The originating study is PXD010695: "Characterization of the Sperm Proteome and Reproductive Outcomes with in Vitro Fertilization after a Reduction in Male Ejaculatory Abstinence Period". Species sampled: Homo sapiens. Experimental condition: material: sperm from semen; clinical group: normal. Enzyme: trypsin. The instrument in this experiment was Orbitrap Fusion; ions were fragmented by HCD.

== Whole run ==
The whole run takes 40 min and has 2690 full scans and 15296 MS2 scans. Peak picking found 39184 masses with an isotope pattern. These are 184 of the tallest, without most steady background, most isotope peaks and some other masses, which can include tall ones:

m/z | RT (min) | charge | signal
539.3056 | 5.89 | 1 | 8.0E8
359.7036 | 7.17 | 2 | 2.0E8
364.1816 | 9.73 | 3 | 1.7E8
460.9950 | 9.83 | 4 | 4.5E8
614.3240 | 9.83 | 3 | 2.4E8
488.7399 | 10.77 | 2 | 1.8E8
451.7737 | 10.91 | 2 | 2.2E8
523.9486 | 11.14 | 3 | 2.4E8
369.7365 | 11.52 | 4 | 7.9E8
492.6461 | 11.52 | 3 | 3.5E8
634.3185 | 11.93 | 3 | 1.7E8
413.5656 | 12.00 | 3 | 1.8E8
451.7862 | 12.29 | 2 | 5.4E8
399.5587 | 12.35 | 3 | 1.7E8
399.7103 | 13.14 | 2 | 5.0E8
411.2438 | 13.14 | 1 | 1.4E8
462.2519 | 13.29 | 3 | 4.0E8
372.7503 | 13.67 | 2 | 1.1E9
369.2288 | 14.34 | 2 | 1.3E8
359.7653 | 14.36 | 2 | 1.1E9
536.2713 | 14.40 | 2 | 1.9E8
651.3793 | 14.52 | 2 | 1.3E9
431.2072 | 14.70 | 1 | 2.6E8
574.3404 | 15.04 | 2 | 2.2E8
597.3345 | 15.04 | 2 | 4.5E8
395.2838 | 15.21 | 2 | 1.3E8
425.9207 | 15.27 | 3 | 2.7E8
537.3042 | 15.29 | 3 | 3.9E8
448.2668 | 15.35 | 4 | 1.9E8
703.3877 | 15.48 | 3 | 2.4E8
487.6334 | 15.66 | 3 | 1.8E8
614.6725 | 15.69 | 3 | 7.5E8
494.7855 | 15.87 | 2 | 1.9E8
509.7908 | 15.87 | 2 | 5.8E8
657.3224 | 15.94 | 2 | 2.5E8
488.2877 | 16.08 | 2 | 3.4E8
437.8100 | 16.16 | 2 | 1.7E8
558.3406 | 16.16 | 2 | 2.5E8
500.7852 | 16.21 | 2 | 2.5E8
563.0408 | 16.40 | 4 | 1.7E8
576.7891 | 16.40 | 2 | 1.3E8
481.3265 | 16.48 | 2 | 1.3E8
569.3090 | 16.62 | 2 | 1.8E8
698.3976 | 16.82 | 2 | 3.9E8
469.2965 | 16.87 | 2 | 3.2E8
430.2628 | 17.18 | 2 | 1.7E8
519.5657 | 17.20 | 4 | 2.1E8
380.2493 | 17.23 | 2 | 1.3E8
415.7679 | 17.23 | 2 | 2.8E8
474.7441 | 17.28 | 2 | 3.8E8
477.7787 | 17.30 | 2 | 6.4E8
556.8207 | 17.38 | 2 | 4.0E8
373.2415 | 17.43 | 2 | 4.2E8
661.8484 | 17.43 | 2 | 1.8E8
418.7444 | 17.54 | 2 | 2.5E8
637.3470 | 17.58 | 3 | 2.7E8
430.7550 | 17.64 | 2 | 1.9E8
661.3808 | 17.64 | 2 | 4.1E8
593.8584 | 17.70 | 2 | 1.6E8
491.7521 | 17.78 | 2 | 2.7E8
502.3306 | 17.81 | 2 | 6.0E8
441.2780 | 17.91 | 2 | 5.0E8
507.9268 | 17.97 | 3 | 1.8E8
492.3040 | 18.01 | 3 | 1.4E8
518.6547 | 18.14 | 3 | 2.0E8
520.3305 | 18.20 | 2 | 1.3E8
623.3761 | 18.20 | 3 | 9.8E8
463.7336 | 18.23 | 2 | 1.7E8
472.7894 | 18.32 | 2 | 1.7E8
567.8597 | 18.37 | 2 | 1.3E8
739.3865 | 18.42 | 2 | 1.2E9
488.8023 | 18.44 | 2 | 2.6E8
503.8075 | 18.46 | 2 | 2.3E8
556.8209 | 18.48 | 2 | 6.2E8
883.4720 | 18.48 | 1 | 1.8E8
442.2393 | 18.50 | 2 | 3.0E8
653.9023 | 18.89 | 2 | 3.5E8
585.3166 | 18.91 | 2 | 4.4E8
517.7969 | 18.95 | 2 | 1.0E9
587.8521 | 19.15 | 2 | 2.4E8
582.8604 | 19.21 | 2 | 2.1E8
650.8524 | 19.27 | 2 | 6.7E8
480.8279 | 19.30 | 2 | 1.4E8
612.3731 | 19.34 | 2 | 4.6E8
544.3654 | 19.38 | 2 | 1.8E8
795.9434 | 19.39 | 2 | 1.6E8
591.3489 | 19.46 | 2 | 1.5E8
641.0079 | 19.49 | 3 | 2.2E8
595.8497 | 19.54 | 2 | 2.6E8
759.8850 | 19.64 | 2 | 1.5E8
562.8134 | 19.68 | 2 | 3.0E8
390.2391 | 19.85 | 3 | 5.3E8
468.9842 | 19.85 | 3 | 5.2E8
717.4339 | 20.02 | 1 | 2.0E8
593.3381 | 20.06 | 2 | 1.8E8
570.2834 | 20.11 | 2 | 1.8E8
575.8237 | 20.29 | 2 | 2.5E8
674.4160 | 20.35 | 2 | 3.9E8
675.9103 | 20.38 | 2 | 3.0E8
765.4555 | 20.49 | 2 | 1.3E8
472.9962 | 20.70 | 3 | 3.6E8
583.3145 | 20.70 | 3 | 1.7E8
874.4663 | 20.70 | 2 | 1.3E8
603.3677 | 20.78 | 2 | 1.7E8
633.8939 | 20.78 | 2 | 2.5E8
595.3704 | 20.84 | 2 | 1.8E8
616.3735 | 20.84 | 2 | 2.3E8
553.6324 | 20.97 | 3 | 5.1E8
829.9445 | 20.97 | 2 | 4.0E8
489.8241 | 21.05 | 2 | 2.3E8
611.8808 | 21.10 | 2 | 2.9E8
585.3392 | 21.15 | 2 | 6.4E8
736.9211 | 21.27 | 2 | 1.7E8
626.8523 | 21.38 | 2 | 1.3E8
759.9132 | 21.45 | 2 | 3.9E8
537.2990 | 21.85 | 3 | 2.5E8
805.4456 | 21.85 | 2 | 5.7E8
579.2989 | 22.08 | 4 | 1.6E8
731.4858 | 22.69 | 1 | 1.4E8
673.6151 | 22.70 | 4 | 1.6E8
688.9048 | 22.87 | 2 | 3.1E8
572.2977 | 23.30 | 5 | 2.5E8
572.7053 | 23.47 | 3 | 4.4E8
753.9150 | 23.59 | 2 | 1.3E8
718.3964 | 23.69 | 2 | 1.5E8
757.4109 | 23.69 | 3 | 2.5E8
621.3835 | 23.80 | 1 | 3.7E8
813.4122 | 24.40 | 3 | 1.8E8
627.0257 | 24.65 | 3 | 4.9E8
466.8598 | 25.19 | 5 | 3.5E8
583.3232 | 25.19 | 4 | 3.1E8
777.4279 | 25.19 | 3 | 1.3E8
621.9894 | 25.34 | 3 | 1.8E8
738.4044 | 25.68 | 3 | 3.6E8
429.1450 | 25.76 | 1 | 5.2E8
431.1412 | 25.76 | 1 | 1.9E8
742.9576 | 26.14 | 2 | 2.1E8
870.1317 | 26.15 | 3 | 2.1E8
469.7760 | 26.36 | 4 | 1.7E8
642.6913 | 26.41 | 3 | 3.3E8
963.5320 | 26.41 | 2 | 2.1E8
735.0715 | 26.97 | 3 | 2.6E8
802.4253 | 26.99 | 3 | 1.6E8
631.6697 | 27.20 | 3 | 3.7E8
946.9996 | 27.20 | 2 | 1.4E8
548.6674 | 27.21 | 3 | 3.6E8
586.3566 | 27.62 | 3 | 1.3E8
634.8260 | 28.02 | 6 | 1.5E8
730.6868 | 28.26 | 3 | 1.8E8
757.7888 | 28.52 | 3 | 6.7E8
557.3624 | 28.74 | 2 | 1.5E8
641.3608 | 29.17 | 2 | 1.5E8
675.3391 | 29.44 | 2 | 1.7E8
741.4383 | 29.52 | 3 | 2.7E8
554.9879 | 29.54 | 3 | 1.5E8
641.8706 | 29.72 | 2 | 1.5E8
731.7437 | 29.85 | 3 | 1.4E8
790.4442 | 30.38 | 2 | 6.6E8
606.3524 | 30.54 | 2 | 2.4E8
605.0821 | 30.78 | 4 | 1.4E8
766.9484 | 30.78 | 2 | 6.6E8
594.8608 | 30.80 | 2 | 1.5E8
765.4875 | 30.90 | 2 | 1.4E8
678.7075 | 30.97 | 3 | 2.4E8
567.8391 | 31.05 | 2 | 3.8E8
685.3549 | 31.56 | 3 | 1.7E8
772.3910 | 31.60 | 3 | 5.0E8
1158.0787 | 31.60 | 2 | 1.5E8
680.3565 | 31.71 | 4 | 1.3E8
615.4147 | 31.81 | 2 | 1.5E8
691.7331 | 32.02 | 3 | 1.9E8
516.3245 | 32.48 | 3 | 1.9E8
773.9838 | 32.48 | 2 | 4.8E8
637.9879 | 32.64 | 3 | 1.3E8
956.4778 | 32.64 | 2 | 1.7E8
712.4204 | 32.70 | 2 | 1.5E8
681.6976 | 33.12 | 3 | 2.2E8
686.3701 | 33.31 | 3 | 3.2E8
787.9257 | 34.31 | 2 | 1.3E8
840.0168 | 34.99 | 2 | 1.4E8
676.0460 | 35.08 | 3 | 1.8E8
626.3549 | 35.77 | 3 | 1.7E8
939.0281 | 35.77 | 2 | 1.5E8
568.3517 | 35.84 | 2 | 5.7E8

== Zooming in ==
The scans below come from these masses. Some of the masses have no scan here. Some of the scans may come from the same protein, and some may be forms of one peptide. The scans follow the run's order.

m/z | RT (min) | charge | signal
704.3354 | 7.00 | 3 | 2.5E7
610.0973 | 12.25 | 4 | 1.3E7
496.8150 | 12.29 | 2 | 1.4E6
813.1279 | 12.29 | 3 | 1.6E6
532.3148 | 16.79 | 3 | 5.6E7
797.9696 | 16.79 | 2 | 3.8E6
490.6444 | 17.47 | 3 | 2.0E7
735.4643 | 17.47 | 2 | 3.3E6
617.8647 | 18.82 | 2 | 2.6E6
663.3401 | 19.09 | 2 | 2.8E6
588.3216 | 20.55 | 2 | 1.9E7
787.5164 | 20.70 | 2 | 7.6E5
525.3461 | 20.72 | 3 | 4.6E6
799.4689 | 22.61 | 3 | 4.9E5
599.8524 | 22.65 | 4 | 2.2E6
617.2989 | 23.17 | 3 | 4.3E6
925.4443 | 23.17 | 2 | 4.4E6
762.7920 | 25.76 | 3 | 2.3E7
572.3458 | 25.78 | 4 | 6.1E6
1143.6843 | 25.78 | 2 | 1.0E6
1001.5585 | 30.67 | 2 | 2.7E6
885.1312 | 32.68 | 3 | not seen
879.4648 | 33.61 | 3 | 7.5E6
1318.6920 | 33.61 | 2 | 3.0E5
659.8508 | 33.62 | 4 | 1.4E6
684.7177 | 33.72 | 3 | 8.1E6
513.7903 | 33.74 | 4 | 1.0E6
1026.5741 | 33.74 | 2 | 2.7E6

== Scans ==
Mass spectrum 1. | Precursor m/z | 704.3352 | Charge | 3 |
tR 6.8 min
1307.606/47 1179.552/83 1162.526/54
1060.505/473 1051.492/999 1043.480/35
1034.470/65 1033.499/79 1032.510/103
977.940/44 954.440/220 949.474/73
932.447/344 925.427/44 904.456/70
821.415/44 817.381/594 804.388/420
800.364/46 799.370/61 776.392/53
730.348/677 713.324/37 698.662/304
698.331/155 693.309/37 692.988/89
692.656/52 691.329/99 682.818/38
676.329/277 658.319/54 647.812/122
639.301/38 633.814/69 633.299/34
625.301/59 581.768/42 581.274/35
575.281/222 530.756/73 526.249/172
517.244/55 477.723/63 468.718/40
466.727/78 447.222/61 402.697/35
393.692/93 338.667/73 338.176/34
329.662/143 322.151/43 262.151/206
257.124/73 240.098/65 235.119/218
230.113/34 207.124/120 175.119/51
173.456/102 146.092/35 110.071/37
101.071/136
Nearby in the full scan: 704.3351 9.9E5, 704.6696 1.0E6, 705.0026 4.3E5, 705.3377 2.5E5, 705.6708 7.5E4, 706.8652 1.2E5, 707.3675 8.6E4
Peak annotations: nothing assigned
Peptide: unknown

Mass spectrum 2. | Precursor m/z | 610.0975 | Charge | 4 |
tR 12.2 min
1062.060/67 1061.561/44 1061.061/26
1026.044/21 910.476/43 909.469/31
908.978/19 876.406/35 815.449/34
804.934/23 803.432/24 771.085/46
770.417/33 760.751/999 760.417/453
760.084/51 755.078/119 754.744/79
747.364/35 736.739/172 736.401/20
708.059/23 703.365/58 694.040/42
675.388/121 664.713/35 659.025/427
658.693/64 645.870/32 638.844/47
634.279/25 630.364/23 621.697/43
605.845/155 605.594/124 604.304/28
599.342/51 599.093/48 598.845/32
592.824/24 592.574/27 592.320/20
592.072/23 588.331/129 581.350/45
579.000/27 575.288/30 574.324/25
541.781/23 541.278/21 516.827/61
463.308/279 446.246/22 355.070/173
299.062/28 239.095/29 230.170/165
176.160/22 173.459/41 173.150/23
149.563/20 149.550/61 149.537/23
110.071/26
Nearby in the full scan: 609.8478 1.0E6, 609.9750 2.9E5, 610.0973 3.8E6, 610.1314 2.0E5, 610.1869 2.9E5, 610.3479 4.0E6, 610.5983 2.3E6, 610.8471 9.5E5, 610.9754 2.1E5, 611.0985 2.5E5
Peak annotations: 230.170 (tag ion); 446.246 (b2); 463.308 (y2); 516.827 (y5(2+)); 574.324 (b6(2+)); 575.288 (b3); 581.350 (y6(2+)); 588.331 (b9(3+)); 605.594 (p-H2O(4+)); 605.845 (p-NH3(4+)); 621.697 (y10(3+)); 638.844 (b7(2+)); 645.870 (y7(2+)); 659.025 (b11(3+)); 664.713 (y11(3+)); 675.388 (y4); 703.365 (b8(2+))
Peptide: (tmt)-SEENTK(tmt)EEK(tmt)PDSK(tmt)
Match confidence: 99%

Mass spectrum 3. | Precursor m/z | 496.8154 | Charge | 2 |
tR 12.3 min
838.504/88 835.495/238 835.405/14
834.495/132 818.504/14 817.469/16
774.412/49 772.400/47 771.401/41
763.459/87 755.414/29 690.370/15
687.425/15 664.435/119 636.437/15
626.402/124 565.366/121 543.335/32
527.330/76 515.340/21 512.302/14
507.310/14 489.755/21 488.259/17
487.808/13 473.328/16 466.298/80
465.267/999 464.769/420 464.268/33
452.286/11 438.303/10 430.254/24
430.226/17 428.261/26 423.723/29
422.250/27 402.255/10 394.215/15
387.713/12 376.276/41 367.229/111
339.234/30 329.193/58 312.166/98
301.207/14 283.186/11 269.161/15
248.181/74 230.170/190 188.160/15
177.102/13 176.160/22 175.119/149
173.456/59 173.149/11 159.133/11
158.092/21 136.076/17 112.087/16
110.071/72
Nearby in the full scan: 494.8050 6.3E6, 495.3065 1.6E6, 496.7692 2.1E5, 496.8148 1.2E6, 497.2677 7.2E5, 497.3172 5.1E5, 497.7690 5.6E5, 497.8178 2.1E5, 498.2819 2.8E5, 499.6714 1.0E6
Peak annotations: 110.071 (imm(H)); 112.087 (imm(R-NH3)); 158.092 (y1-NH3); 175.119 (y1); 230.170 (tag ion); 312.166 (y3-NH3); 329.193 (y3); 339.234 (a1); 367.229 (b1); 428.261 (y4); 438.303 (a2); 466.298 (b2); 487.808 (p-H2O(2+)); 527.330 (y5); 565.366 (b3); 626.402 (y6); 636.437 (a4); 664.435 (b4); 818.504 (b6)
Peptide: (tmt)-HVVVPGR
Match confidence: 99%

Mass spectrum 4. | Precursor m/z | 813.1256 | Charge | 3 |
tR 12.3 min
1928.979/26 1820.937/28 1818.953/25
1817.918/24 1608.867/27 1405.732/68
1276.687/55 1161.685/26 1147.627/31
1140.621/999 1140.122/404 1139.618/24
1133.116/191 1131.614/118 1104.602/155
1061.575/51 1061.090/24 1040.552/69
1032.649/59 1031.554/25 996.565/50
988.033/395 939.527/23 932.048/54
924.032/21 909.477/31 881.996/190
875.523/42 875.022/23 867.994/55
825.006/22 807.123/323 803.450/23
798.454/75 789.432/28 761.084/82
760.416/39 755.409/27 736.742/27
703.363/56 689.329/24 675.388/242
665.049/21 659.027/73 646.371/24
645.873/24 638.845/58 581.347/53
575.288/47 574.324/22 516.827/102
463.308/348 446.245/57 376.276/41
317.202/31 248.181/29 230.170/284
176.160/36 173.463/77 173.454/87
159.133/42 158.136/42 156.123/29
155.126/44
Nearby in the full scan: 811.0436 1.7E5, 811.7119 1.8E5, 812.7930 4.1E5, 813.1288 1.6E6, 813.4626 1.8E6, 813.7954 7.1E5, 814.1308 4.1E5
Same neutral mass as scan 2, in a different charge state and at about the same time. Recurring here: that scan's b6(2+), b7(2+), b8(2+), y2, y4, y5(2+), y6(2+) and y7(2+).
Peak annotations: 230.170 (tag ion); 317.202 (b1); 376.276 (y1); 446.245 (b2); 463.308 (y2); 516.827 (y5(2+)); 574.324 (b6(2+)); 575.288 (b3); 581.347 (y6(2+)); 638.845 (b7(2+)); 645.873 (y7(2+)); 646.371 (y7(2+) iso1); 675.388 (y4); 689.329 (b4); 703.363 (b8(2+)); 807.123 (p-H2O(3+)); 875.022 (y9(2+)); 875.523 (y9(2+) iso1); 881.996 (b9(2+)); 932.048 (y10(2+)); 988.033 (b11(2+)); 996.565 (y11(2+)); 1031.554 (b12(2+)); 1032.649 (y5); 1061.090 (y12(2+)); 1147.627 (b6); 1161.685 (y6); 1276.687 (b7); 1405.732 (b8)
Peptide: (tmt)-SEENTK(tmt)EEK(tmt)PDSK(tmt)
Match confidence: 99%

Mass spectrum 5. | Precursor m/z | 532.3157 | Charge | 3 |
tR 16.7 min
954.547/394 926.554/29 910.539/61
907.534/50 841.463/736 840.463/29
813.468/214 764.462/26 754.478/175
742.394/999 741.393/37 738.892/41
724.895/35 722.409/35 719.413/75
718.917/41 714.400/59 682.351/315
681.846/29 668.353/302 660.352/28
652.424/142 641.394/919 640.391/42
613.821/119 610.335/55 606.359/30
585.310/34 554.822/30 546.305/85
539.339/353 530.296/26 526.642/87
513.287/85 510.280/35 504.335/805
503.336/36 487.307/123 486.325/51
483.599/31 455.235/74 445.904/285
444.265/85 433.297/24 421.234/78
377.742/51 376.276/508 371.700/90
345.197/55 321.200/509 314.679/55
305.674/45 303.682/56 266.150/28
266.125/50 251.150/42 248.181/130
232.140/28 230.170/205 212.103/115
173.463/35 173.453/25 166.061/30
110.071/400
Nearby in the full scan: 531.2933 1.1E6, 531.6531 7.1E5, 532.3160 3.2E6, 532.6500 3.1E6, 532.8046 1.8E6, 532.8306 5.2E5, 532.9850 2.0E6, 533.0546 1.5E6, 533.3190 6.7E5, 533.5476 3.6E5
Peak annotations: 110.071 (imm(H)); 212.103 (internal PN); 230.170 (tag ion); 251.150 (internal IH); 266.125 (internal HQ); 321.200 (y3(2+)); 345.197 (b1); 376.276 (y1); 377.742 (y4(2+)); 444.265 (b2); 486.325 (y2-H2O); 487.307 (y2-NH3); 504.335 (y2); 513.287 (b3-H2O); 526.642 (p-NH3(3+)); 546.305 (b8(2+)); 610.335 (b9(2+)); 641.394 (y3); 714.400 (a5); 742.394 (b5); 754.478 (y4); 813.468 (a6); 841.463 (b6); 926.554 (a7); 954.547 (b7)
Peptide: (tmt)-DVSPNVIHQK(tmt)
Match confidence: 99%

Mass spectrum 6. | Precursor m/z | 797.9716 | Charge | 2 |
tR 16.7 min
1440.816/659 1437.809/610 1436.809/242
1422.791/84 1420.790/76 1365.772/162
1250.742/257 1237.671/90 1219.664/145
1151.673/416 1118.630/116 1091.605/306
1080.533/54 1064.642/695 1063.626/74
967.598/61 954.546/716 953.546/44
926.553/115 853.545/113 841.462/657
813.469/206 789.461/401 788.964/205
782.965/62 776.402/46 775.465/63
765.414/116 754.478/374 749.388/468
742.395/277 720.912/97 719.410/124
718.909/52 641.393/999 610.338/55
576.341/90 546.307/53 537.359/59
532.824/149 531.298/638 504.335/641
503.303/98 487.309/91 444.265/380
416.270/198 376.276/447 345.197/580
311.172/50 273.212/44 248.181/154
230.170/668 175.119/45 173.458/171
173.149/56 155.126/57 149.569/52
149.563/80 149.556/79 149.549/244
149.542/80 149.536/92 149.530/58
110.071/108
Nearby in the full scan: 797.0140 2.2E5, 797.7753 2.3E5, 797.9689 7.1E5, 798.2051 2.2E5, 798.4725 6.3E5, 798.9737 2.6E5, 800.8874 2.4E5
The same neutral mass as scan 5, in a different charge state and at about the same time. Shared peaks include that scan's b6, b7, b8(2+), b9(2+), y1, y2, y3 and y4.
Peak annotations: 110.071 (imm(H)); 230.170 (tag ion); 311.172 (internal PNV); 345.197 (b1); 376.276 (y1); 416.270 (a2); 444.265 (b2); 487.309 (y2-NH3); 503.303 (a3); 504.335 (y2); 531.298 (b3); 532.824 (y7(2+)); 546.307 (b8(2+)); 576.341 (y8(2+)); 610.338 (b9(2+)); 641.393 (y3); 742.395 (b5); 754.478 (y4); 788.964 (p-H2O(2+)); 789.461 (p-NH3(2+)); 813.469 (a6); 841.462 (b6); 853.545 (y5); 926.553 (a7); 954.546 (b7); 967.598 (y6); 1064.642 (y7); 1091.605 (b8); 1151.673 (y8); 1219.664 (b9); 1250.742 (y9)
Peptide: (tmt)-DVSPNVIHQK(tmt)
Match confidence: 99%

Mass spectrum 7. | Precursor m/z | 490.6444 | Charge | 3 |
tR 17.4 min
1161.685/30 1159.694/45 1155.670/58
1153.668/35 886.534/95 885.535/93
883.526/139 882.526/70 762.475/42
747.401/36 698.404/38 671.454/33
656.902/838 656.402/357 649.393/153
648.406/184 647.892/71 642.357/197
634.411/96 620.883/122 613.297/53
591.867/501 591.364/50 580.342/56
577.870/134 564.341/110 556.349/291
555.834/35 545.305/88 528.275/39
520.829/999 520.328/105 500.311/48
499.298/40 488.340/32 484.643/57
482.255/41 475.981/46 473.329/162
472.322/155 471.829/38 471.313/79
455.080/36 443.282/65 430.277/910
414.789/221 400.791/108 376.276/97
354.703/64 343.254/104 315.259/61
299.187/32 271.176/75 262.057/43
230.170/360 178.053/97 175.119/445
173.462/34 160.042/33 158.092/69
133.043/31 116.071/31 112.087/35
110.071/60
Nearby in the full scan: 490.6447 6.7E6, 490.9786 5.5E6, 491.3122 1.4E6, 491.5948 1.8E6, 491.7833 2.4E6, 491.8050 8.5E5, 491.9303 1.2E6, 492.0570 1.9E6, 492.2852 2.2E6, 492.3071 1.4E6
Peak annotations: 112.087 (imm(R-NH3)); 158.092 (y1-NH3); 175.119 (y1); 230.170 (tag ion); 271.176 (y2-NH3); 315.259 (a1); 343.254 (b1); 414.789 (b3(2+)); 430.277 (y4); 471.313 (b2); 484.643 (p-H2O(3+)); 500.311 (y7(2+)); 520.829 (b5(2+)); 528.275 (y5-NH3); 545.305 (y5); 556.349 (b6(2+)); 564.341 (y8(2+)); 591.867 (b7(2+)); 642.357 (y6); 648.406 (b8(2+)); 698.404 (internal QK(tmt)PN(deam))
Peptide: (tmt)-LQK(tmt)PN(deam)AAIR
Match confidence: 99%

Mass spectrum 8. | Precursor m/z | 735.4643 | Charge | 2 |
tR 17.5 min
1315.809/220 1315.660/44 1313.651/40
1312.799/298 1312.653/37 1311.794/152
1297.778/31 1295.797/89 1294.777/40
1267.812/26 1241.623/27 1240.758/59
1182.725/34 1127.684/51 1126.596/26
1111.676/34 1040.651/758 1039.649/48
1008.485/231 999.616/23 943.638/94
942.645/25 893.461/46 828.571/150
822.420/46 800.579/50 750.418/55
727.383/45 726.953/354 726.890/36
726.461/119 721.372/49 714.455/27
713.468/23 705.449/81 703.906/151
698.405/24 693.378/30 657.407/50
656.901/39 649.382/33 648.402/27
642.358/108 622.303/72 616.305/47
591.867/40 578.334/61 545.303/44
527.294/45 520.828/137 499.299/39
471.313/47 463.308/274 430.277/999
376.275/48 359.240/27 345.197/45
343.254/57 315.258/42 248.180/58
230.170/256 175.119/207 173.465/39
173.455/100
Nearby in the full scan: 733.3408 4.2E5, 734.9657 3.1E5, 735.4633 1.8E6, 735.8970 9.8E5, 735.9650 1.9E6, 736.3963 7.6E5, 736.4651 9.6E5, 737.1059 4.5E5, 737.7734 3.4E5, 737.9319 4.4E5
Same neutral mass as scan 7, at another charge and at about the same time. Recurring here: scan 7's b2, b5(2+), b7(2+), b8(2+), y1, y4, y5 and y6.
Peak annotations: 175.119 (y1); 230.170 (tag ion); 315.258 (a1); 343.254 (b1); 359.240 (y3); 430.277 (y4); 471.313 (b2); 520.828 (b5(2+)); 545.303 (y5); 591.867 (b7(2+)); 642.358 (y6); 648.402 (b8(2+)); 698.405 (internal QK(tmt)PN(deam)); 726.461 (p-H2O(2+)); 726.953 (p-NH3(2+)); 800.579 (a3); 828.571 (b3); 999.616 (y7); 1040.651 (b5); 1111.676 (b6); 1127.684 (y8); 1182.725 (b7); 1267.812 (a8); 1295.797 (b8)
Peptide: (tmt)-LQK(tmt)PN(deam)AAIR
Match confidence: 99%

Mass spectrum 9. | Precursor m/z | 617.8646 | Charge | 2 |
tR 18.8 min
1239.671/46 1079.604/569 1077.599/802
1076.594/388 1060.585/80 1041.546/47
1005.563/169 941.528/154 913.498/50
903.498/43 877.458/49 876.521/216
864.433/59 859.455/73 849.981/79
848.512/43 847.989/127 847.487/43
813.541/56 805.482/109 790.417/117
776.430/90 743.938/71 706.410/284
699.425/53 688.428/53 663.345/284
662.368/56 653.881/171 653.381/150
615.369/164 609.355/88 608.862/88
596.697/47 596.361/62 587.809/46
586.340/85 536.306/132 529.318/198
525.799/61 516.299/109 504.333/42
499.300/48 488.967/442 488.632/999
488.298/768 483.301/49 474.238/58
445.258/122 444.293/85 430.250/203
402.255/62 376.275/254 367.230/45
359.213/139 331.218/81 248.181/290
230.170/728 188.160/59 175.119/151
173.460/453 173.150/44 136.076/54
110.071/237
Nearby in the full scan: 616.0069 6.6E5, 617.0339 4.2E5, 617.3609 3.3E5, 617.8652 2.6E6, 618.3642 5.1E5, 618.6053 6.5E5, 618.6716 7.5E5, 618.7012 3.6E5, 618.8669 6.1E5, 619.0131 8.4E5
Peak annotations: 230.170 (tag ion); 331.218 (a1); 359.213 (b1); 376.275 (y1); 402.255 (a2); 430.250 (b2); 529.318 (b3); 536.306 (y2); 586.340 (b4); 608.862 (p-H2O(2+)); 609.355 (p-NH3(2+)); 699.425 (b5); 706.410 (y4); 805.482 (y5); 859.455 (b6); 876.521 (y6)
Peptide: (tmt)-EAVGLC(cam)K(tmt)
Match confidence: 99%

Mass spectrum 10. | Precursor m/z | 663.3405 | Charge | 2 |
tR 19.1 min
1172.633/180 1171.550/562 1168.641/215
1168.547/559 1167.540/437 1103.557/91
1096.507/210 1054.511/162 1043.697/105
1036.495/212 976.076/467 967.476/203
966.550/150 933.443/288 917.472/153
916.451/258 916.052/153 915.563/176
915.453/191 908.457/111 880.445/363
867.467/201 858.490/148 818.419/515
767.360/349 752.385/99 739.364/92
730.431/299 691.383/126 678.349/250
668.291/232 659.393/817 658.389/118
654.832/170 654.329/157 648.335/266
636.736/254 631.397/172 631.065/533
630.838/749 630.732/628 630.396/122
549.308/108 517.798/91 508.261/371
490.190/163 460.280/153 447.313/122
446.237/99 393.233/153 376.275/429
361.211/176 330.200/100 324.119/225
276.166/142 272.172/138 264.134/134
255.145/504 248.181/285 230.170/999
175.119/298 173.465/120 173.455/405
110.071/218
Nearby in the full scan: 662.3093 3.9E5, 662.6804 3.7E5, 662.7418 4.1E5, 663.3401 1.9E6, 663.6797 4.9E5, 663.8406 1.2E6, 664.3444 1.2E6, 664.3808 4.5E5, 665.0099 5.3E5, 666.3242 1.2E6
Peak annotations: 175.119 (y1); 230.170 (tag ion); 255.145 (y2-NH3); 272.172 (y2); 393.233 (b1); 446.237 (y4); 508.261 (b2); 654.329 (p-H2O(2+)); 654.832 (p-NH3(2+)); 658.389 (y6); 668.291 (b3); 739.364 (a4); 767.360 (b4); 818.419 (y7); 880.445 (b5); 933.443 (y8); 967.476 (b6); 1036.495 (b7-H2O); 1054.511 (b7)
Peptide: (tmt)-YDC(cam)VISSPR
Match confidence: 99%

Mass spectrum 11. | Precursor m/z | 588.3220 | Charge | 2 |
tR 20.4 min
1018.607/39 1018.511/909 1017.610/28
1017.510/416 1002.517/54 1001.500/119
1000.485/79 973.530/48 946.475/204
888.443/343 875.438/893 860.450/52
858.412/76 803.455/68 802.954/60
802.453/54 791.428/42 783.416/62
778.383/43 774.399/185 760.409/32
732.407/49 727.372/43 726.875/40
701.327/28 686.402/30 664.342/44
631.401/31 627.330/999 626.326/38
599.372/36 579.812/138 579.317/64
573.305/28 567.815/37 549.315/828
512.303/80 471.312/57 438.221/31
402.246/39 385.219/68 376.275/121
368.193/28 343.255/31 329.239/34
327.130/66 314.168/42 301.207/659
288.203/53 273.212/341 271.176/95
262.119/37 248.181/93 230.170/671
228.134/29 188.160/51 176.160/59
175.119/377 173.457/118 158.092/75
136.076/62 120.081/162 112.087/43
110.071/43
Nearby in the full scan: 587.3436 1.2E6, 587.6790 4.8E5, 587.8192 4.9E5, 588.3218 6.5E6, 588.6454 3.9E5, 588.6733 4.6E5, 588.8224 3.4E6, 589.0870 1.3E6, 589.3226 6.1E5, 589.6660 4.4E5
Peak annotations: 112.087 (imm(R-NH3)); 120.081 (imm(F)); 158.092 (y1-NH3); 175.119 (y1); 228.134 (internal NL); 230.170 (tag ion); 262.119 (internal FN); 271.176 (y2-NH3); 273.212 (a1); 288.203 (y2); 301.207 (b1); 327.130 (internal PND); 385.219 (y3-NH3); 402.246 (y3); 438.221 (y7(2+)); 512.303 (b3); 549.315 (y4); 579.317 (p-H2O(2+)); 579.812 (p-NH3(2+)); 627.330 (b4); 664.342 (y5); 701.327 (internal PNDFNL); 774.399 (b5); 778.383 (y6); 858.412 (y7-NH3); 860.450 (a6); 875.438 (y7); 888.443 (b6)
Peptide: (tmt)-APNDFNLR
Match confidence: 99%

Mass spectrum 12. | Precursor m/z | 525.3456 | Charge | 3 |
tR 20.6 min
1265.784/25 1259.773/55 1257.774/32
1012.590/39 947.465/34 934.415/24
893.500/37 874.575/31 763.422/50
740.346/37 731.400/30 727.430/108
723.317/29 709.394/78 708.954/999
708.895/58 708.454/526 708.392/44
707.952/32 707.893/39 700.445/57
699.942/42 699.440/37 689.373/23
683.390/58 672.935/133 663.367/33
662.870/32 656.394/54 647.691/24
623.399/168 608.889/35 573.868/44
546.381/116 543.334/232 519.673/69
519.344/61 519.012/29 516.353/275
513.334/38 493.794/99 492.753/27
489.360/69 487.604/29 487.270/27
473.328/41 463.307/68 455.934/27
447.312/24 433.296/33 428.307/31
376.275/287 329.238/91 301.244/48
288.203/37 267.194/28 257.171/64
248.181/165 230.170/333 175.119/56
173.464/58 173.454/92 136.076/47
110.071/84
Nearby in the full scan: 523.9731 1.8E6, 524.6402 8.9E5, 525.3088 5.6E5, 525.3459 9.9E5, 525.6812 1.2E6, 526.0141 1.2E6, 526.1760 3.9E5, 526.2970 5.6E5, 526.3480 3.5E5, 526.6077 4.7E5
Peak annotations: 230.170 (tag ion); 301.244 (a1); 329.238 (b1); 376.275 (y1); 428.307 (b2); 516.353 (y5(2+)); 519.344 (p-H2O(3+)); 519.673 (p-NH3(3+)); 543.334 (b3); 573.868 (y6(2+)); 623.399 (y7(2+))
Peptide: (tmt)-VVDLANK(tmt)K(tmt)
Match confidence: 98%

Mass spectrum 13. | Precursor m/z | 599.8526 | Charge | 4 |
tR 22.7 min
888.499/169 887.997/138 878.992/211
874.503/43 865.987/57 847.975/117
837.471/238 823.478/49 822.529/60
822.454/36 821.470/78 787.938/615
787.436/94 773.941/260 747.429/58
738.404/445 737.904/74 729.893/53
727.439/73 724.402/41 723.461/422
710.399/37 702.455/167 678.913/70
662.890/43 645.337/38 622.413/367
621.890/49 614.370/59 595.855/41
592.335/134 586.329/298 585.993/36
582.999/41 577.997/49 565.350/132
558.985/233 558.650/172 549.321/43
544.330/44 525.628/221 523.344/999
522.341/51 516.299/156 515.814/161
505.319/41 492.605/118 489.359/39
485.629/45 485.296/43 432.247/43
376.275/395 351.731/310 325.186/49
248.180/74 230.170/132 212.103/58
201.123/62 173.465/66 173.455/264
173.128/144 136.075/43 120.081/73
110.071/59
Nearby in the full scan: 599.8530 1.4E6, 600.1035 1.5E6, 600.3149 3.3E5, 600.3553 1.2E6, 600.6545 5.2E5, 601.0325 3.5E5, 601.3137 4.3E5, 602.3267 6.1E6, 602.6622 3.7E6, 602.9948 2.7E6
Peak annotations: 120.081 (imm(F)); 136.075 (imm(Y)); 173.128 (internal VT-CO); 201.123 (internal VT); 230.170 (tag ion); 351.731 (b2(2+)); 376.275 (y1); 492.605 (b10(3+)); 523.344 (y2); 525.628 (b11(3+)); 558.650 (b12(3+)); 558.985 (b12(3+) iso1); 592.335 (b13(3+)); 622.413 (y3); 702.455 (b2); 723.461 (y4); 729.893 (b10-NH3(2+)); 738.404 (b10(2+)); 787.938 (b11(2+)); 822.529 (y5); 837.471 (b12(2+)); 847.975 (y14(2+)); 878.992 (b13-H2O(2+)); 887.997 (b13(2+)); 888.499 (b13(2+) iso1)
Peptide: (tmt)-K(tmt)DPDRGYGAGVVTVFK(tmt)
Match confidence: 90%

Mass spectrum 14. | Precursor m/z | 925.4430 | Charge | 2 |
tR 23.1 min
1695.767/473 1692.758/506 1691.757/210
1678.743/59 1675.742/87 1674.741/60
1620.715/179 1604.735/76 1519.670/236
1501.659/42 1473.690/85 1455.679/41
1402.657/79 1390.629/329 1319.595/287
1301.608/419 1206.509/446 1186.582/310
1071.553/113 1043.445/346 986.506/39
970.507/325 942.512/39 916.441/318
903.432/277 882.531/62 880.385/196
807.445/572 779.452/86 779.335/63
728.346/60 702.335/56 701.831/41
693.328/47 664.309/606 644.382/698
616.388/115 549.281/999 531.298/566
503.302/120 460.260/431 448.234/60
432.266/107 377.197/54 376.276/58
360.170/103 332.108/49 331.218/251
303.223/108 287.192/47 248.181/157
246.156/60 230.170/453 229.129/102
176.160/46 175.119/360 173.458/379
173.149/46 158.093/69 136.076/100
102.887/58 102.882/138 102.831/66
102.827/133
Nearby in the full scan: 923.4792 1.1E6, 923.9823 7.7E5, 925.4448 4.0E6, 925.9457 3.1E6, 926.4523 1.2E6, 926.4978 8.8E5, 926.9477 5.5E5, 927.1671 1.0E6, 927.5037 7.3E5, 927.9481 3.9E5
Peak annotations: 136.076 (imm(Y)); 158.093 (y1-NH3); 175.119 (y1); 229.129 (y2-NH3); 230.170 (tag ion); 246.156 (y2); 303.223 (a1); 331.218 (b1); 332.108 (internal TDD); 360.170 (y3-NH3); 377.197 (y3); 432.266 (a2); 448.234 (y4); 460.260 (b2); 503.302 (a3); 531.298 (b3); 549.281 (y5); 616.388 (a4); 644.382 (b4); 664.309 (y6); 779.335 (y7); 779.452 (a5); 807.445 (b5); 880.385 (y8); 916.441 (p-H2O(2+)); 942.512 (a6); 970.507 (b6); 1043.445 (y9); 1071.553 (b7); 1186.582 (b8); 1206.509 (y10); 1301.608 (b9); 1319.595 (y11); 1390.629 (y12); 1402.657 (b10); 1455.679 (b11-H2O); 1473.690 (b11); 1501.659 (y13-H2O); 1519.670 (y13); 1604.735 (b12)
Peptide: (tmt)-TEALYYTDDTAMAR
Match confidence: 99%

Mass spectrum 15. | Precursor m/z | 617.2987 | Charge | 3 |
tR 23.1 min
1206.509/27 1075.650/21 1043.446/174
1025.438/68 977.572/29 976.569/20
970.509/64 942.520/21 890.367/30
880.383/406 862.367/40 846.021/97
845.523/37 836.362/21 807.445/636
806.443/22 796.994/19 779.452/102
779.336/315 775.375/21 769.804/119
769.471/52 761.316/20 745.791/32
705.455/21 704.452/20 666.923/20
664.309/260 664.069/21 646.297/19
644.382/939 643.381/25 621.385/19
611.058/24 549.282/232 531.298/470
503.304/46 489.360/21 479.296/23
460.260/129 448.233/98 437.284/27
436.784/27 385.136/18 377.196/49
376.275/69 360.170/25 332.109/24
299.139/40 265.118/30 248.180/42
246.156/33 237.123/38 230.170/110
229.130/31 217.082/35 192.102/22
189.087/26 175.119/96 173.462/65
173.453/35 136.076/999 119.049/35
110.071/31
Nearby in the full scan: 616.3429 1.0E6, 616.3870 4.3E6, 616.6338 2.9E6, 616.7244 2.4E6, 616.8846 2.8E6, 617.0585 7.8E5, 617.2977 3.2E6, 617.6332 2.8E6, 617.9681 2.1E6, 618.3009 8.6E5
The same neutral mass as scan 14, at another charge and at about the same time. Shared peaks include scan 14's y3, y4, y5, y6, y7, y8, y9 and y10.
Peak annotations: 136.076 (imm(Y)); 175.119 (y1); 189.087 (internal TD-CO); 217.082 (internal TD); 229.130 (y2-NH3); 230.170 (tag ion); 237.123 (internal YT-CO); 246.156 (y2); 265.118 (internal YT); 332.109 (internal TDD); 360.170 (y3-NH3); 377.196 (y3); 448.233 (y4); 460.260 (b2); 503.304 (a3); 531.298 (b3); 549.282 (y5); 644.382 (b4); 646.297 (y6-H2O); 664.309 (y6); 779.336 (y7); 779.452 (a5); 807.445 (b5); 862.367 (y8-H2O); 880.383 (y8); 942.520 (a6); 970.509 (b6); 1025.438 (y9-H2O); 1043.446 (y9); 1206.509 (y10)
Peptide: (tmt)-TEALYYTDDTAMAR
Match confidence: 99%

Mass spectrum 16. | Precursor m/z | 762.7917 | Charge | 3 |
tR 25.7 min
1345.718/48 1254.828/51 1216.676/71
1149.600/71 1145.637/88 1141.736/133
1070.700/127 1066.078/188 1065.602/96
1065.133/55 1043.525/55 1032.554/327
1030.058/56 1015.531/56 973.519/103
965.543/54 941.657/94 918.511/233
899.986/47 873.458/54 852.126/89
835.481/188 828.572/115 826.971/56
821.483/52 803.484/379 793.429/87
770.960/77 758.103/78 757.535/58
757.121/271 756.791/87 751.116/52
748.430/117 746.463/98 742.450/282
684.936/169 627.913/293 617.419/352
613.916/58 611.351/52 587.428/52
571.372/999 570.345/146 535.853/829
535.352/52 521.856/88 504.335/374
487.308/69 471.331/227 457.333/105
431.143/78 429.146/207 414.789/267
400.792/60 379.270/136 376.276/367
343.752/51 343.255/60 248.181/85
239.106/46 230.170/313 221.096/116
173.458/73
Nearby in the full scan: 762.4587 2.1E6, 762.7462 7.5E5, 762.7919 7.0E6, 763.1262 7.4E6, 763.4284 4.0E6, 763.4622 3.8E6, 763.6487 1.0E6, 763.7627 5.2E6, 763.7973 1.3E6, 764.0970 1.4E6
Peak annotations: 230.170 (tag ion); 343.752 (b2(2+)); 376.276 (y1); 379.270 (b3(2+)); 414.789 (b4(2+)); 471.331 (b5(2+)); 487.308 (y2-NH3); 504.335 (y2); 535.853 (b6(2+)); 571.372 (b7(2+)); 587.428 (b1); 617.419 (y3); 627.913 (b8(2+)); 684.936 (b9(2+)); 742.450 (b10(2+)); 746.463 (y4); 756.791 (p-H2O(3+)); 757.121 (p-NH3(3+)); 757.535 (b3); 770.960 (b11(2+)); 803.484 (y5); 826.971 (b12-NH3(2+)); 828.572 (b4); 835.481 (b12(2+)); 918.511 (y6); 941.657 (b5); 1015.531 (y7-NH3); 1032.554 (y7); 1070.700 (b6); 1141.736 (b7); 1145.637 (y8); 1216.676 (y9); 1254.828 (b8); 1345.718 (y10)
Peptide: (tmt)-K(tmt)VAAIEALNDGELQK(tmt)
Match confidence: 99%

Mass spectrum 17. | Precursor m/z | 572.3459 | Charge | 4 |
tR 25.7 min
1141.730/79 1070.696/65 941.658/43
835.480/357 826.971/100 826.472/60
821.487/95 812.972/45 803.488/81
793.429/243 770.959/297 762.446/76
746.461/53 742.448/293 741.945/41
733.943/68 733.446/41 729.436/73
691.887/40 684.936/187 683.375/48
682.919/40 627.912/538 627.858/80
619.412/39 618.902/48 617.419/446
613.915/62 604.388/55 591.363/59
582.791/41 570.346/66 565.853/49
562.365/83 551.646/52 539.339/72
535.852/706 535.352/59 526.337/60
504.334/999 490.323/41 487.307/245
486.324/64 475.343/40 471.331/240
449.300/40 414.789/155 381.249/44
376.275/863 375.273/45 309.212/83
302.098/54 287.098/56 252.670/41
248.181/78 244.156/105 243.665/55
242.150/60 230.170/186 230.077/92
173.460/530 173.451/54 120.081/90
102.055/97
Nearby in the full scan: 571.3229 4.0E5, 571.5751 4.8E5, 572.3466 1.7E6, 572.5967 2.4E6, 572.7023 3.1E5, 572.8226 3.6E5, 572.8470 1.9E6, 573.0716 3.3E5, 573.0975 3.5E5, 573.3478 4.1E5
The same neutral mass as scan 16, at another charge and at about the same time. The peaks in common include that scan's b10(2+), b11(2+), b12(2+), y1, y2, y3, y4 and y5.
Peak annotations: 102.055 (imm(E)); 230.077 (internal ND); 230.170 (tag ion); 242.150 (internal LQ); 244.156 (y2-NH3(2+)); 252.670 (y2(2+)); 287.098 (internal NDG); 302.098 (internal DGE); 309.212 (y3(2+)); 376.275 (y1); 414.789 (b4(2+)); 471.331 (b5(2+)); 486.324 (y2-H2O); 487.307 (y2-NH3); 504.334 (y2); 535.852 (b6(2+)); 562.365 (b7-H2O(2+)); 617.419 (y3); 618.902 (b8-H2O(2+)); 627.912 (b8(2+)); 684.936 (b9(2+)); 729.436 (y4-NH3); 733.446 (b10-H2O(2+)); 733.943 (b10-H2O(2+) iso1); 742.448 (b10(2+)); 746.461 (y4); 762.446 (b11-NH3(2+)); 770.959 (b11(2+)); 803.488 (y5); 826.472 (b12-H2O(2+)); 826.971 (b12-NH3(2+)); 835.480 (b12(2+)); 941.658 (b5); 1070.696 (b6); 1141.730 (b7)
Peptide: (tmt)-K(tmt)VAAIEALNDGELQK(tmt)
Match confidence: 99%

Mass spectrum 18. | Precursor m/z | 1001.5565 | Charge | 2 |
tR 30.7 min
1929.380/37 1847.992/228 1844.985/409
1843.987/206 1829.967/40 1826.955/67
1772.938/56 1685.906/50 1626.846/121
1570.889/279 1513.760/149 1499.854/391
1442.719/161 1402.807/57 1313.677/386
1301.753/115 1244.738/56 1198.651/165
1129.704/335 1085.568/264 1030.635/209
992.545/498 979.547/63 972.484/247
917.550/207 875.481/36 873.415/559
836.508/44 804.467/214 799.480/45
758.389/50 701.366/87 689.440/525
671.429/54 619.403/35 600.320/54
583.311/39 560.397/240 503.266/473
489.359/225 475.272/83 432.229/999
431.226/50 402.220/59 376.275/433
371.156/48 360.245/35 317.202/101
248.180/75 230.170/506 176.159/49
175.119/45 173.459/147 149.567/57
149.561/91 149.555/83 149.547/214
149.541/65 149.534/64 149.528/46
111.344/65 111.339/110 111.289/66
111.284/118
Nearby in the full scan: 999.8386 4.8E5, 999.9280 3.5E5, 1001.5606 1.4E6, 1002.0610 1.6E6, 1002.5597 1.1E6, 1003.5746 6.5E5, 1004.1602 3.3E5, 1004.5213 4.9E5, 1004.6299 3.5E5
Peak annotations: 230.170 (tag ion); 317.202 (b1); 371.156 (internal PTGD); 376.275 (y1); 432.229 (b2); 475.272 (a3); 489.359 (y2); 503.266 (b3); 560.397 (y3); 583.311 (internal PTGDVL); 600.320 (b4); 671.429 (y4-H2O); 689.440 (y4); 701.366 (b5); 758.389 (b6); 804.467 (y5); 873.415 (b7); 917.550 (y6); 972.484 (b8); 992.545 (p-H2O(2+)); 1030.635 (y7); 1085.568 (b9); 1129.704 (y8); 1198.651 (b10); 1244.738 (y9); 1301.753 (y10); 1313.677 (b11); 1402.807 (y11); 1442.719 (b12); 1499.854 (y12); 1513.760 (b13); 1570.889 (y13); 1626.846 (b14); 1685.906 (y14)
Peptide: (tmt)-SDAPTGDVLLDEALK(tmt)
Match confidence: 99%

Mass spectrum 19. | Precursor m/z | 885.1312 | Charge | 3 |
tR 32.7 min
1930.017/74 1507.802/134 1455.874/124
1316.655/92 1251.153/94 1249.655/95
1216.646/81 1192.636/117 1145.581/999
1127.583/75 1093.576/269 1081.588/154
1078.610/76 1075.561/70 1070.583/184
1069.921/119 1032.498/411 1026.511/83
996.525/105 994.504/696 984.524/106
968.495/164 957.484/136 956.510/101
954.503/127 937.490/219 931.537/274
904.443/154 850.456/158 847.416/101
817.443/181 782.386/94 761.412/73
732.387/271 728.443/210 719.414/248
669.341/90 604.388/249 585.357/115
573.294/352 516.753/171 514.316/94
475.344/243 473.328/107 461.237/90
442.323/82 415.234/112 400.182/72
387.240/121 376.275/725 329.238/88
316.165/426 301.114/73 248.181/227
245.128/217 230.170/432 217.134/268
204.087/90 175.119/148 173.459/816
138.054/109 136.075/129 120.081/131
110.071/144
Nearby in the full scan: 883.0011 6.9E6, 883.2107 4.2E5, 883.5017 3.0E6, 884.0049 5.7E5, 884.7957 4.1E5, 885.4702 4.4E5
Peak annotations: 120.081 (imm(F)); 217.134 (internal PF-CO); 230.170 (tag ion); 245.128 (internal PF); 301.114 (internal N(deam)GQ); 316.165 (internal PFA); 329.238 (b1); 376.275 (y1); 415.234 (internal PFAV); 475.344 (y2); 514.316 (b3); 585.357 (b4); 604.388 (y3); 719.414 (y4); 732.387 (b5); 847.416 (b6); 850.456 (y5); 904.443 (b7); 937.490 (y6); 968.495 (b8-CH4SO); 994.504 (y7); 1032.498 (b8); 1075.561 (y8-H2O); 1081.588 (b9-CH4SO); 1093.576 (y8); 1127.583 (b9-H2O); 1145.581 (b9); 1192.636 (y9); 1507.802 (y12)
Peptide: (tmt)-VNAAM(ox)N(deam)GQLPFAVVGSMDEVK(tmt) with an M+1 precursor
Match confidence: 90%

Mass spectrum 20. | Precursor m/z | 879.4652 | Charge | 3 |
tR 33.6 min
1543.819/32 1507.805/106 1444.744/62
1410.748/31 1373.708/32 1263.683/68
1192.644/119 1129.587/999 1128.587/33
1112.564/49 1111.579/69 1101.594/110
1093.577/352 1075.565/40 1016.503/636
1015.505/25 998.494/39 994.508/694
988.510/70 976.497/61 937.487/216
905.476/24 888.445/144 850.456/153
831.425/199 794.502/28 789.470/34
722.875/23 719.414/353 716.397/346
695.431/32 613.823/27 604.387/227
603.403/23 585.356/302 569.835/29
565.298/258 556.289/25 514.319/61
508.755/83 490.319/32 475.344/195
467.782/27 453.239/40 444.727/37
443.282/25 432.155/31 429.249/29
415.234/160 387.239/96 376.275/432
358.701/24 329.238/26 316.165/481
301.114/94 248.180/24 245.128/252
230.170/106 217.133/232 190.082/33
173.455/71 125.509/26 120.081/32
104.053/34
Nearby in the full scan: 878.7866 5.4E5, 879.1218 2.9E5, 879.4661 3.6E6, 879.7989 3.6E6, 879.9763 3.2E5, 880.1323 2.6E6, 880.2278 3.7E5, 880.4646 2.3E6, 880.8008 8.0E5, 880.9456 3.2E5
Peak annotations: 104.053 (imm(M)); 120.081 (imm(F)); 217.133 (internal PF-CO); 230.170 (tag ion); 245.128 (internal PF); 301.114 (internal N(deam)GQ); 316.165 (internal PFA); 329.238 (b1); 376.275 (y1); 415.234 (internal PFAV); 429.249 (internal LPFA); 432.155 (internal MN(deam)GQ); 443.282 (b2); 475.344 (y2); 514.319 (b3); 585.356 (b4); 604.387 (y3); 716.397 (b5); 719.414 (y4); 831.425 (b6); 850.456 (y5); 888.445 (b7); 937.487 (y6); 976.497 (y7-H2O); 988.510 (a8); 994.508 (y7); 998.494 (b8-H2O); 1016.503 (b8); 1075.565 (y8-H2O); 1093.577 (y8); 1101.594 (a9); 1111.579 (b9-H2O); 1112.564 (b9-NH3); 1129.587 (b9); 1192.644 (y9); 1263.683 (y10); 1373.708 (b11); 1410.748 (y11); 1444.744 (b12); 1507.805 (y12); 1543.819 (b13)
Peptide: (tmt)-VNAAMN(deam)GQLPFAVVGSMDEVK(tmt)
Match confidence: 99%

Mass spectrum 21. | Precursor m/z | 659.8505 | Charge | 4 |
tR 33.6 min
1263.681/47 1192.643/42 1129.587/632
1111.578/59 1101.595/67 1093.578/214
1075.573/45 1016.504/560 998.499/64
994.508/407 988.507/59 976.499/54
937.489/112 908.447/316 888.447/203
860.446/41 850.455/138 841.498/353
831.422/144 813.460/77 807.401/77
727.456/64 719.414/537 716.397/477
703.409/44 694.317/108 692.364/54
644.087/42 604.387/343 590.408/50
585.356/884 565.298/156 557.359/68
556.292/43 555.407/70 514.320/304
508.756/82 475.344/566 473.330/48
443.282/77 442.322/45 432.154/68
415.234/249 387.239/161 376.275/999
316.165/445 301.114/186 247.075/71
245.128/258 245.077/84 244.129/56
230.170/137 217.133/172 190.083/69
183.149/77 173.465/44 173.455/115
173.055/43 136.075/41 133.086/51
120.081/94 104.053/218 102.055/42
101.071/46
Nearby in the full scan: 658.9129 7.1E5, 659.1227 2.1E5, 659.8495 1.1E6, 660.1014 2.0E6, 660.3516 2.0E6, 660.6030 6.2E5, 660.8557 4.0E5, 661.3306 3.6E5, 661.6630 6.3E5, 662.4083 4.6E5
Same neutral mass as scan 20, at another charge and at about the same time. The peaks in common include that scan's y3, y4, y5, y6, y7, y8, y9 and y10.
Peak annotations: 101.071 (imm(Q)); 102.055 (imm(E)); 104.053 (imm(M)); 120.081 (imm(F)); 173.055 (internal N(deam)G); 217.133 (internal PF-CO); 230.170 (tag ion); 244.129 (internal VGS); 245.077 (internal DE); 245.128 (internal PF); 247.075 (internal MN(deam)); 301.114 (internal N(deam)GQ); 316.165 (internal PFA); 376.275 (y1); 415.234 (internal PFAV); 432.154 (internal MN(deam)GQ); 443.282 (b2); 475.344 (y2); 514.320 (b3); 557.359 (a4); 585.356 (b4); 604.387 (y3); 716.397 (b5); 719.414 (y4); 831.422 (b6); 850.455 (y5); 860.446 (a7); 888.447 (b7); 937.489 (y6); 976.499 (y7-H2O); 988.507 (a8); 994.508 (y7); 998.499 (b8-H2O); 1016.504 (b8); 1075.573 (y8-H2O); 1093.578 (y8); 1101.595 (a9); 1111.578 (b9-H2O); 1129.587 (b9); 1192.643 (y9); 1263.681 (y10)
Peptide: (tmt)-VNAAMN(deam)GQLPFAVVGSMDEVK(tmt)
Match confidence: 99%

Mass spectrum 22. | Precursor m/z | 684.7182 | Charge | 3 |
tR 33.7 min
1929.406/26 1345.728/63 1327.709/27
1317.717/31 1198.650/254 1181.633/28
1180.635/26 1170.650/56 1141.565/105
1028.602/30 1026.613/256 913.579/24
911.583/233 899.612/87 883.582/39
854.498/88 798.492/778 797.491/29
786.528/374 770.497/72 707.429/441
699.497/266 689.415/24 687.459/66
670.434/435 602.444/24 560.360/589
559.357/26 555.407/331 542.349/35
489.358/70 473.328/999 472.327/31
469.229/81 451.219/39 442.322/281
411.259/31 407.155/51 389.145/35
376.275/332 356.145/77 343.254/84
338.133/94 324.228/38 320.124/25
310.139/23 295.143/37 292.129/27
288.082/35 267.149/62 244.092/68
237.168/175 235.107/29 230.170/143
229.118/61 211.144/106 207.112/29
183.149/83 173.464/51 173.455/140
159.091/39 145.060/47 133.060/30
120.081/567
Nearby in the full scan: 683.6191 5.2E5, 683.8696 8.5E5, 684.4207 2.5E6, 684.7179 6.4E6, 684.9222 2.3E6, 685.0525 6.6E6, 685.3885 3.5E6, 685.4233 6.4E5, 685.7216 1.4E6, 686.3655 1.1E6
Peak annotations: 120.081 (imm(F)); 207.112 (internal FS-CO); 229.118 (internal ID); 230.170 (tag ion); 235.107 (internal FS); 237.168 (y2(2+)); 244.092 (internal DQ); 267.149 (internal FF-CO); 288.082 (internal DN(deam)G); 295.143 (internal FF); 320.124 (internal N(deam)GF); 343.254 (b1); 376.275 (y1); 442.322 (b2); 473.328 (y2); 542.349 (y3-H2O); 555.407 (b3); 560.360 (y3); 670.434 (b4); 689.415 (y4-H2O); 707.429 (y4); 770.497 (a5); 798.492 (b5); 854.498 (y5); 883.582 (a6); 911.583 (b6); 1141.565 (y8); 1170.650 (a9); 1180.635 (b9-H2O); 1181.633 (b9-NH3); 1198.650 (b9); 1317.717 (a10); 1327.709 (b10-H2O); 1345.728 (b10)
Peptide: (tmt)-LVIDQIDN(deam)GFFSPK(tmt)
Match confidence: 95%

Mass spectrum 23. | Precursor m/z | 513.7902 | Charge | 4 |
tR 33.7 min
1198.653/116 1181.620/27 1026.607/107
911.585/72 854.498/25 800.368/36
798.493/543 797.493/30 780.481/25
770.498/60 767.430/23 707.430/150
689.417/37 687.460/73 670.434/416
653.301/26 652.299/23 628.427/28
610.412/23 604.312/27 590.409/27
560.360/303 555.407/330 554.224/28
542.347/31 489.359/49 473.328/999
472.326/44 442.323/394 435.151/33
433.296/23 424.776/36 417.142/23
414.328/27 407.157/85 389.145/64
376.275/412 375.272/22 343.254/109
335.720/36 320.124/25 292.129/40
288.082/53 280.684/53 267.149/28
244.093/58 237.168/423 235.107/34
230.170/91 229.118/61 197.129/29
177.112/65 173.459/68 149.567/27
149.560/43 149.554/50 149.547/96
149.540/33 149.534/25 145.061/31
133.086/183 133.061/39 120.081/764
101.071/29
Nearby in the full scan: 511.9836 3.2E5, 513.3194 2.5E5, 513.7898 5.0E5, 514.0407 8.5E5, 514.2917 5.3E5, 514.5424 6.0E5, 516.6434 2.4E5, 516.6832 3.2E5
The same neutral mass as scan 22, at another charge and at about the same time. Shared peaks include that scan's b6, b9, y1, y2, y2(2+), y3, y4 and y5.
Peak annotations: 101.071 (imm(Q)); 120.081 (imm(F)); 229.118 (internal ID); 230.170 (tag ion); 235.107 (internal FS); 237.168 (y2(2+)); 244.093 (internal DQ); 280.684 (y3(2+)); 288.082 (internal DN(deam)G); 320.124 (internal N(deam)GF); 343.254 (b1); 376.275 (y1); 414.328 (a2); 435.151 (internal DN(deam)GF); 442.323 (b2); 473.328 (y2); 542.347 (y3-H2O); 555.407 (b3); 560.360 (y3); 670.434 (b4); 689.417 (y4-H2O); 707.430 (y4); 770.498 (a5); 780.481 (b5-H2O); 798.493 (b5); 854.498 (y5); 911.585 (b6); 1026.607 (b7); 1181.620 (b9-NH3); 1198.653 (b9)
Peptide: (tmt)-LVIDQIDN(deam)GFFSPK(tmt)
Match confidence: 90%

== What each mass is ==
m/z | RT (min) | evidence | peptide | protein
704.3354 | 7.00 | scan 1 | unassigned | -
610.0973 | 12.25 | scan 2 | (tmt)-SEENTK(tmt)EEK(tmt)PDSK(tmt) | ST13 (or a close relative)
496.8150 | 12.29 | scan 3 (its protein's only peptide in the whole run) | (tmt)-HVVVPGR | STAMBP (rests on one peptide)
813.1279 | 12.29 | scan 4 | (tmt)-SEENTK(tmt)EEK(tmt)PDSK(tmt) | ST13 (or a close relative)
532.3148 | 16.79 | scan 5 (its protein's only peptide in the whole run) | (tmt)-DVSPNVIHQK(tmt) | TSPAN16 (rests on one peptide)
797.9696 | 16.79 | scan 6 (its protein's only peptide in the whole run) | (tmt)-DVSPNVIHQK(tmt) | TSPAN16 (rests on one peptide)
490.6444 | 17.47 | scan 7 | (tmt)-LQK(tmt)PN(deam)AAIR | ST13 (or a close relative)
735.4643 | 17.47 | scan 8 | (tmt)-LQK(tmt)PN(deam)AAIR | ST13 (or a close relative)
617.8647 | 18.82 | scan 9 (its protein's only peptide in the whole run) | (tmt)-EAVGLC(cam)K(tmt) | MANBA (rests on one peptide)
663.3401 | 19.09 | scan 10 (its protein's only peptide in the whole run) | (tmt)-YDC(cam)VISSPR | PLOD3 (rests on one peptide)
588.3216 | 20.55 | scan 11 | (tmt)-APNDFNLR | PYGL
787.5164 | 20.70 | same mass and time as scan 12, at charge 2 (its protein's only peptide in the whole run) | (tmt)-VVDLANK(tmt)K(tmt) | ESRP1 (rests on one peptide)
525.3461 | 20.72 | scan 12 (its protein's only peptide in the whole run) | (tmt)-VVDLANK(tmt)K(tmt) | ESRP1 (rests on one peptide)
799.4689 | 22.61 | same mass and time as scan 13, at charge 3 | (tmt)-K(tmt)DPDRGYGAGVVTVFK(tmt) | ADPRS
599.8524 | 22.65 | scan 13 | (tmt)-K(tmt)DPDRGYGAGVVTVFK(tmt) | ADPRS
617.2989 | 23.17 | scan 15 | (tmt)-TEALYYTDDTAMAR | ADPRS
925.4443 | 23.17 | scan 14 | (tmt)-TEALYYTDDTAMAR | ADPRS
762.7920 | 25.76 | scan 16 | (tmt)-K(tmt)VAAIEALNDGELQK(tmt) | ST13 (or a close relative)
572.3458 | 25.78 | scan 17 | (tmt)-K(tmt)VAAIEALNDGELQK(tmt) | ST13 (or a close relative)
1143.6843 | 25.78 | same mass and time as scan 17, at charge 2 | (tmt)-K(tmt)VAAIEALNDGELQK(tmt) | ST13 (or a close relative)
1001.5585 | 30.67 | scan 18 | (tmt)-SDAPTGDVLLDEALK(tmt) | GOLPH3
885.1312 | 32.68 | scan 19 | (tmt)-VNAAM(ox)N(deam)GQLPFAVVGSMDEVK(tmt) with an M+1 precursor | SEPTIN10
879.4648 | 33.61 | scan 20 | (tmt)-VNAAMN(deam)GQLPFAVVGSMDEVK(tmt) | SEPTIN10
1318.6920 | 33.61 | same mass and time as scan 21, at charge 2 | (tmt)-VNAAMN(deam)GQLPFAVVGSMDEVK(tmt) | SEPTIN10
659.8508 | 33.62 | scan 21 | (tmt)-VNAAMN(deam)GQLPFAVVGSMDEVK(tmt) | SEPTIN10
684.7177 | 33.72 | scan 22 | (tmt)-LVIDQIDN(deam)GFFSPK(tmt) | PYGL
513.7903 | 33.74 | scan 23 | (tmt)-LVIDQIDN(deam)GFFSPK(tmt) | PYGL
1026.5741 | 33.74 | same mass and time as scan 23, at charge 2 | (tmt)-LVIDQIDN(deam)GFFSPK(tmt) | PYGL

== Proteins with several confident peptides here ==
- Scans 2, 4, 7, 8, 16 and 17: 3 peptides of Hsc70-interacting protein (ST13, P50502). These scans cover residues 51-63, 118-132 and 161-169 of its 369 residues. Each could also come from a close relative.
- Scans 11, 22 and 23: 2 peptides of Glycogen phosphorylase, liver form (PYGL, P06737). These scans cover residues 249-256 and 741-754 of its 847 residues.
- Scans 13, 14 and 15: 2 peptides of ADP-ribosylhydrolase ARH3 (ADPRS, Q9NX46). These scans cover residues 70-83 and 110-125 of its 363 residues.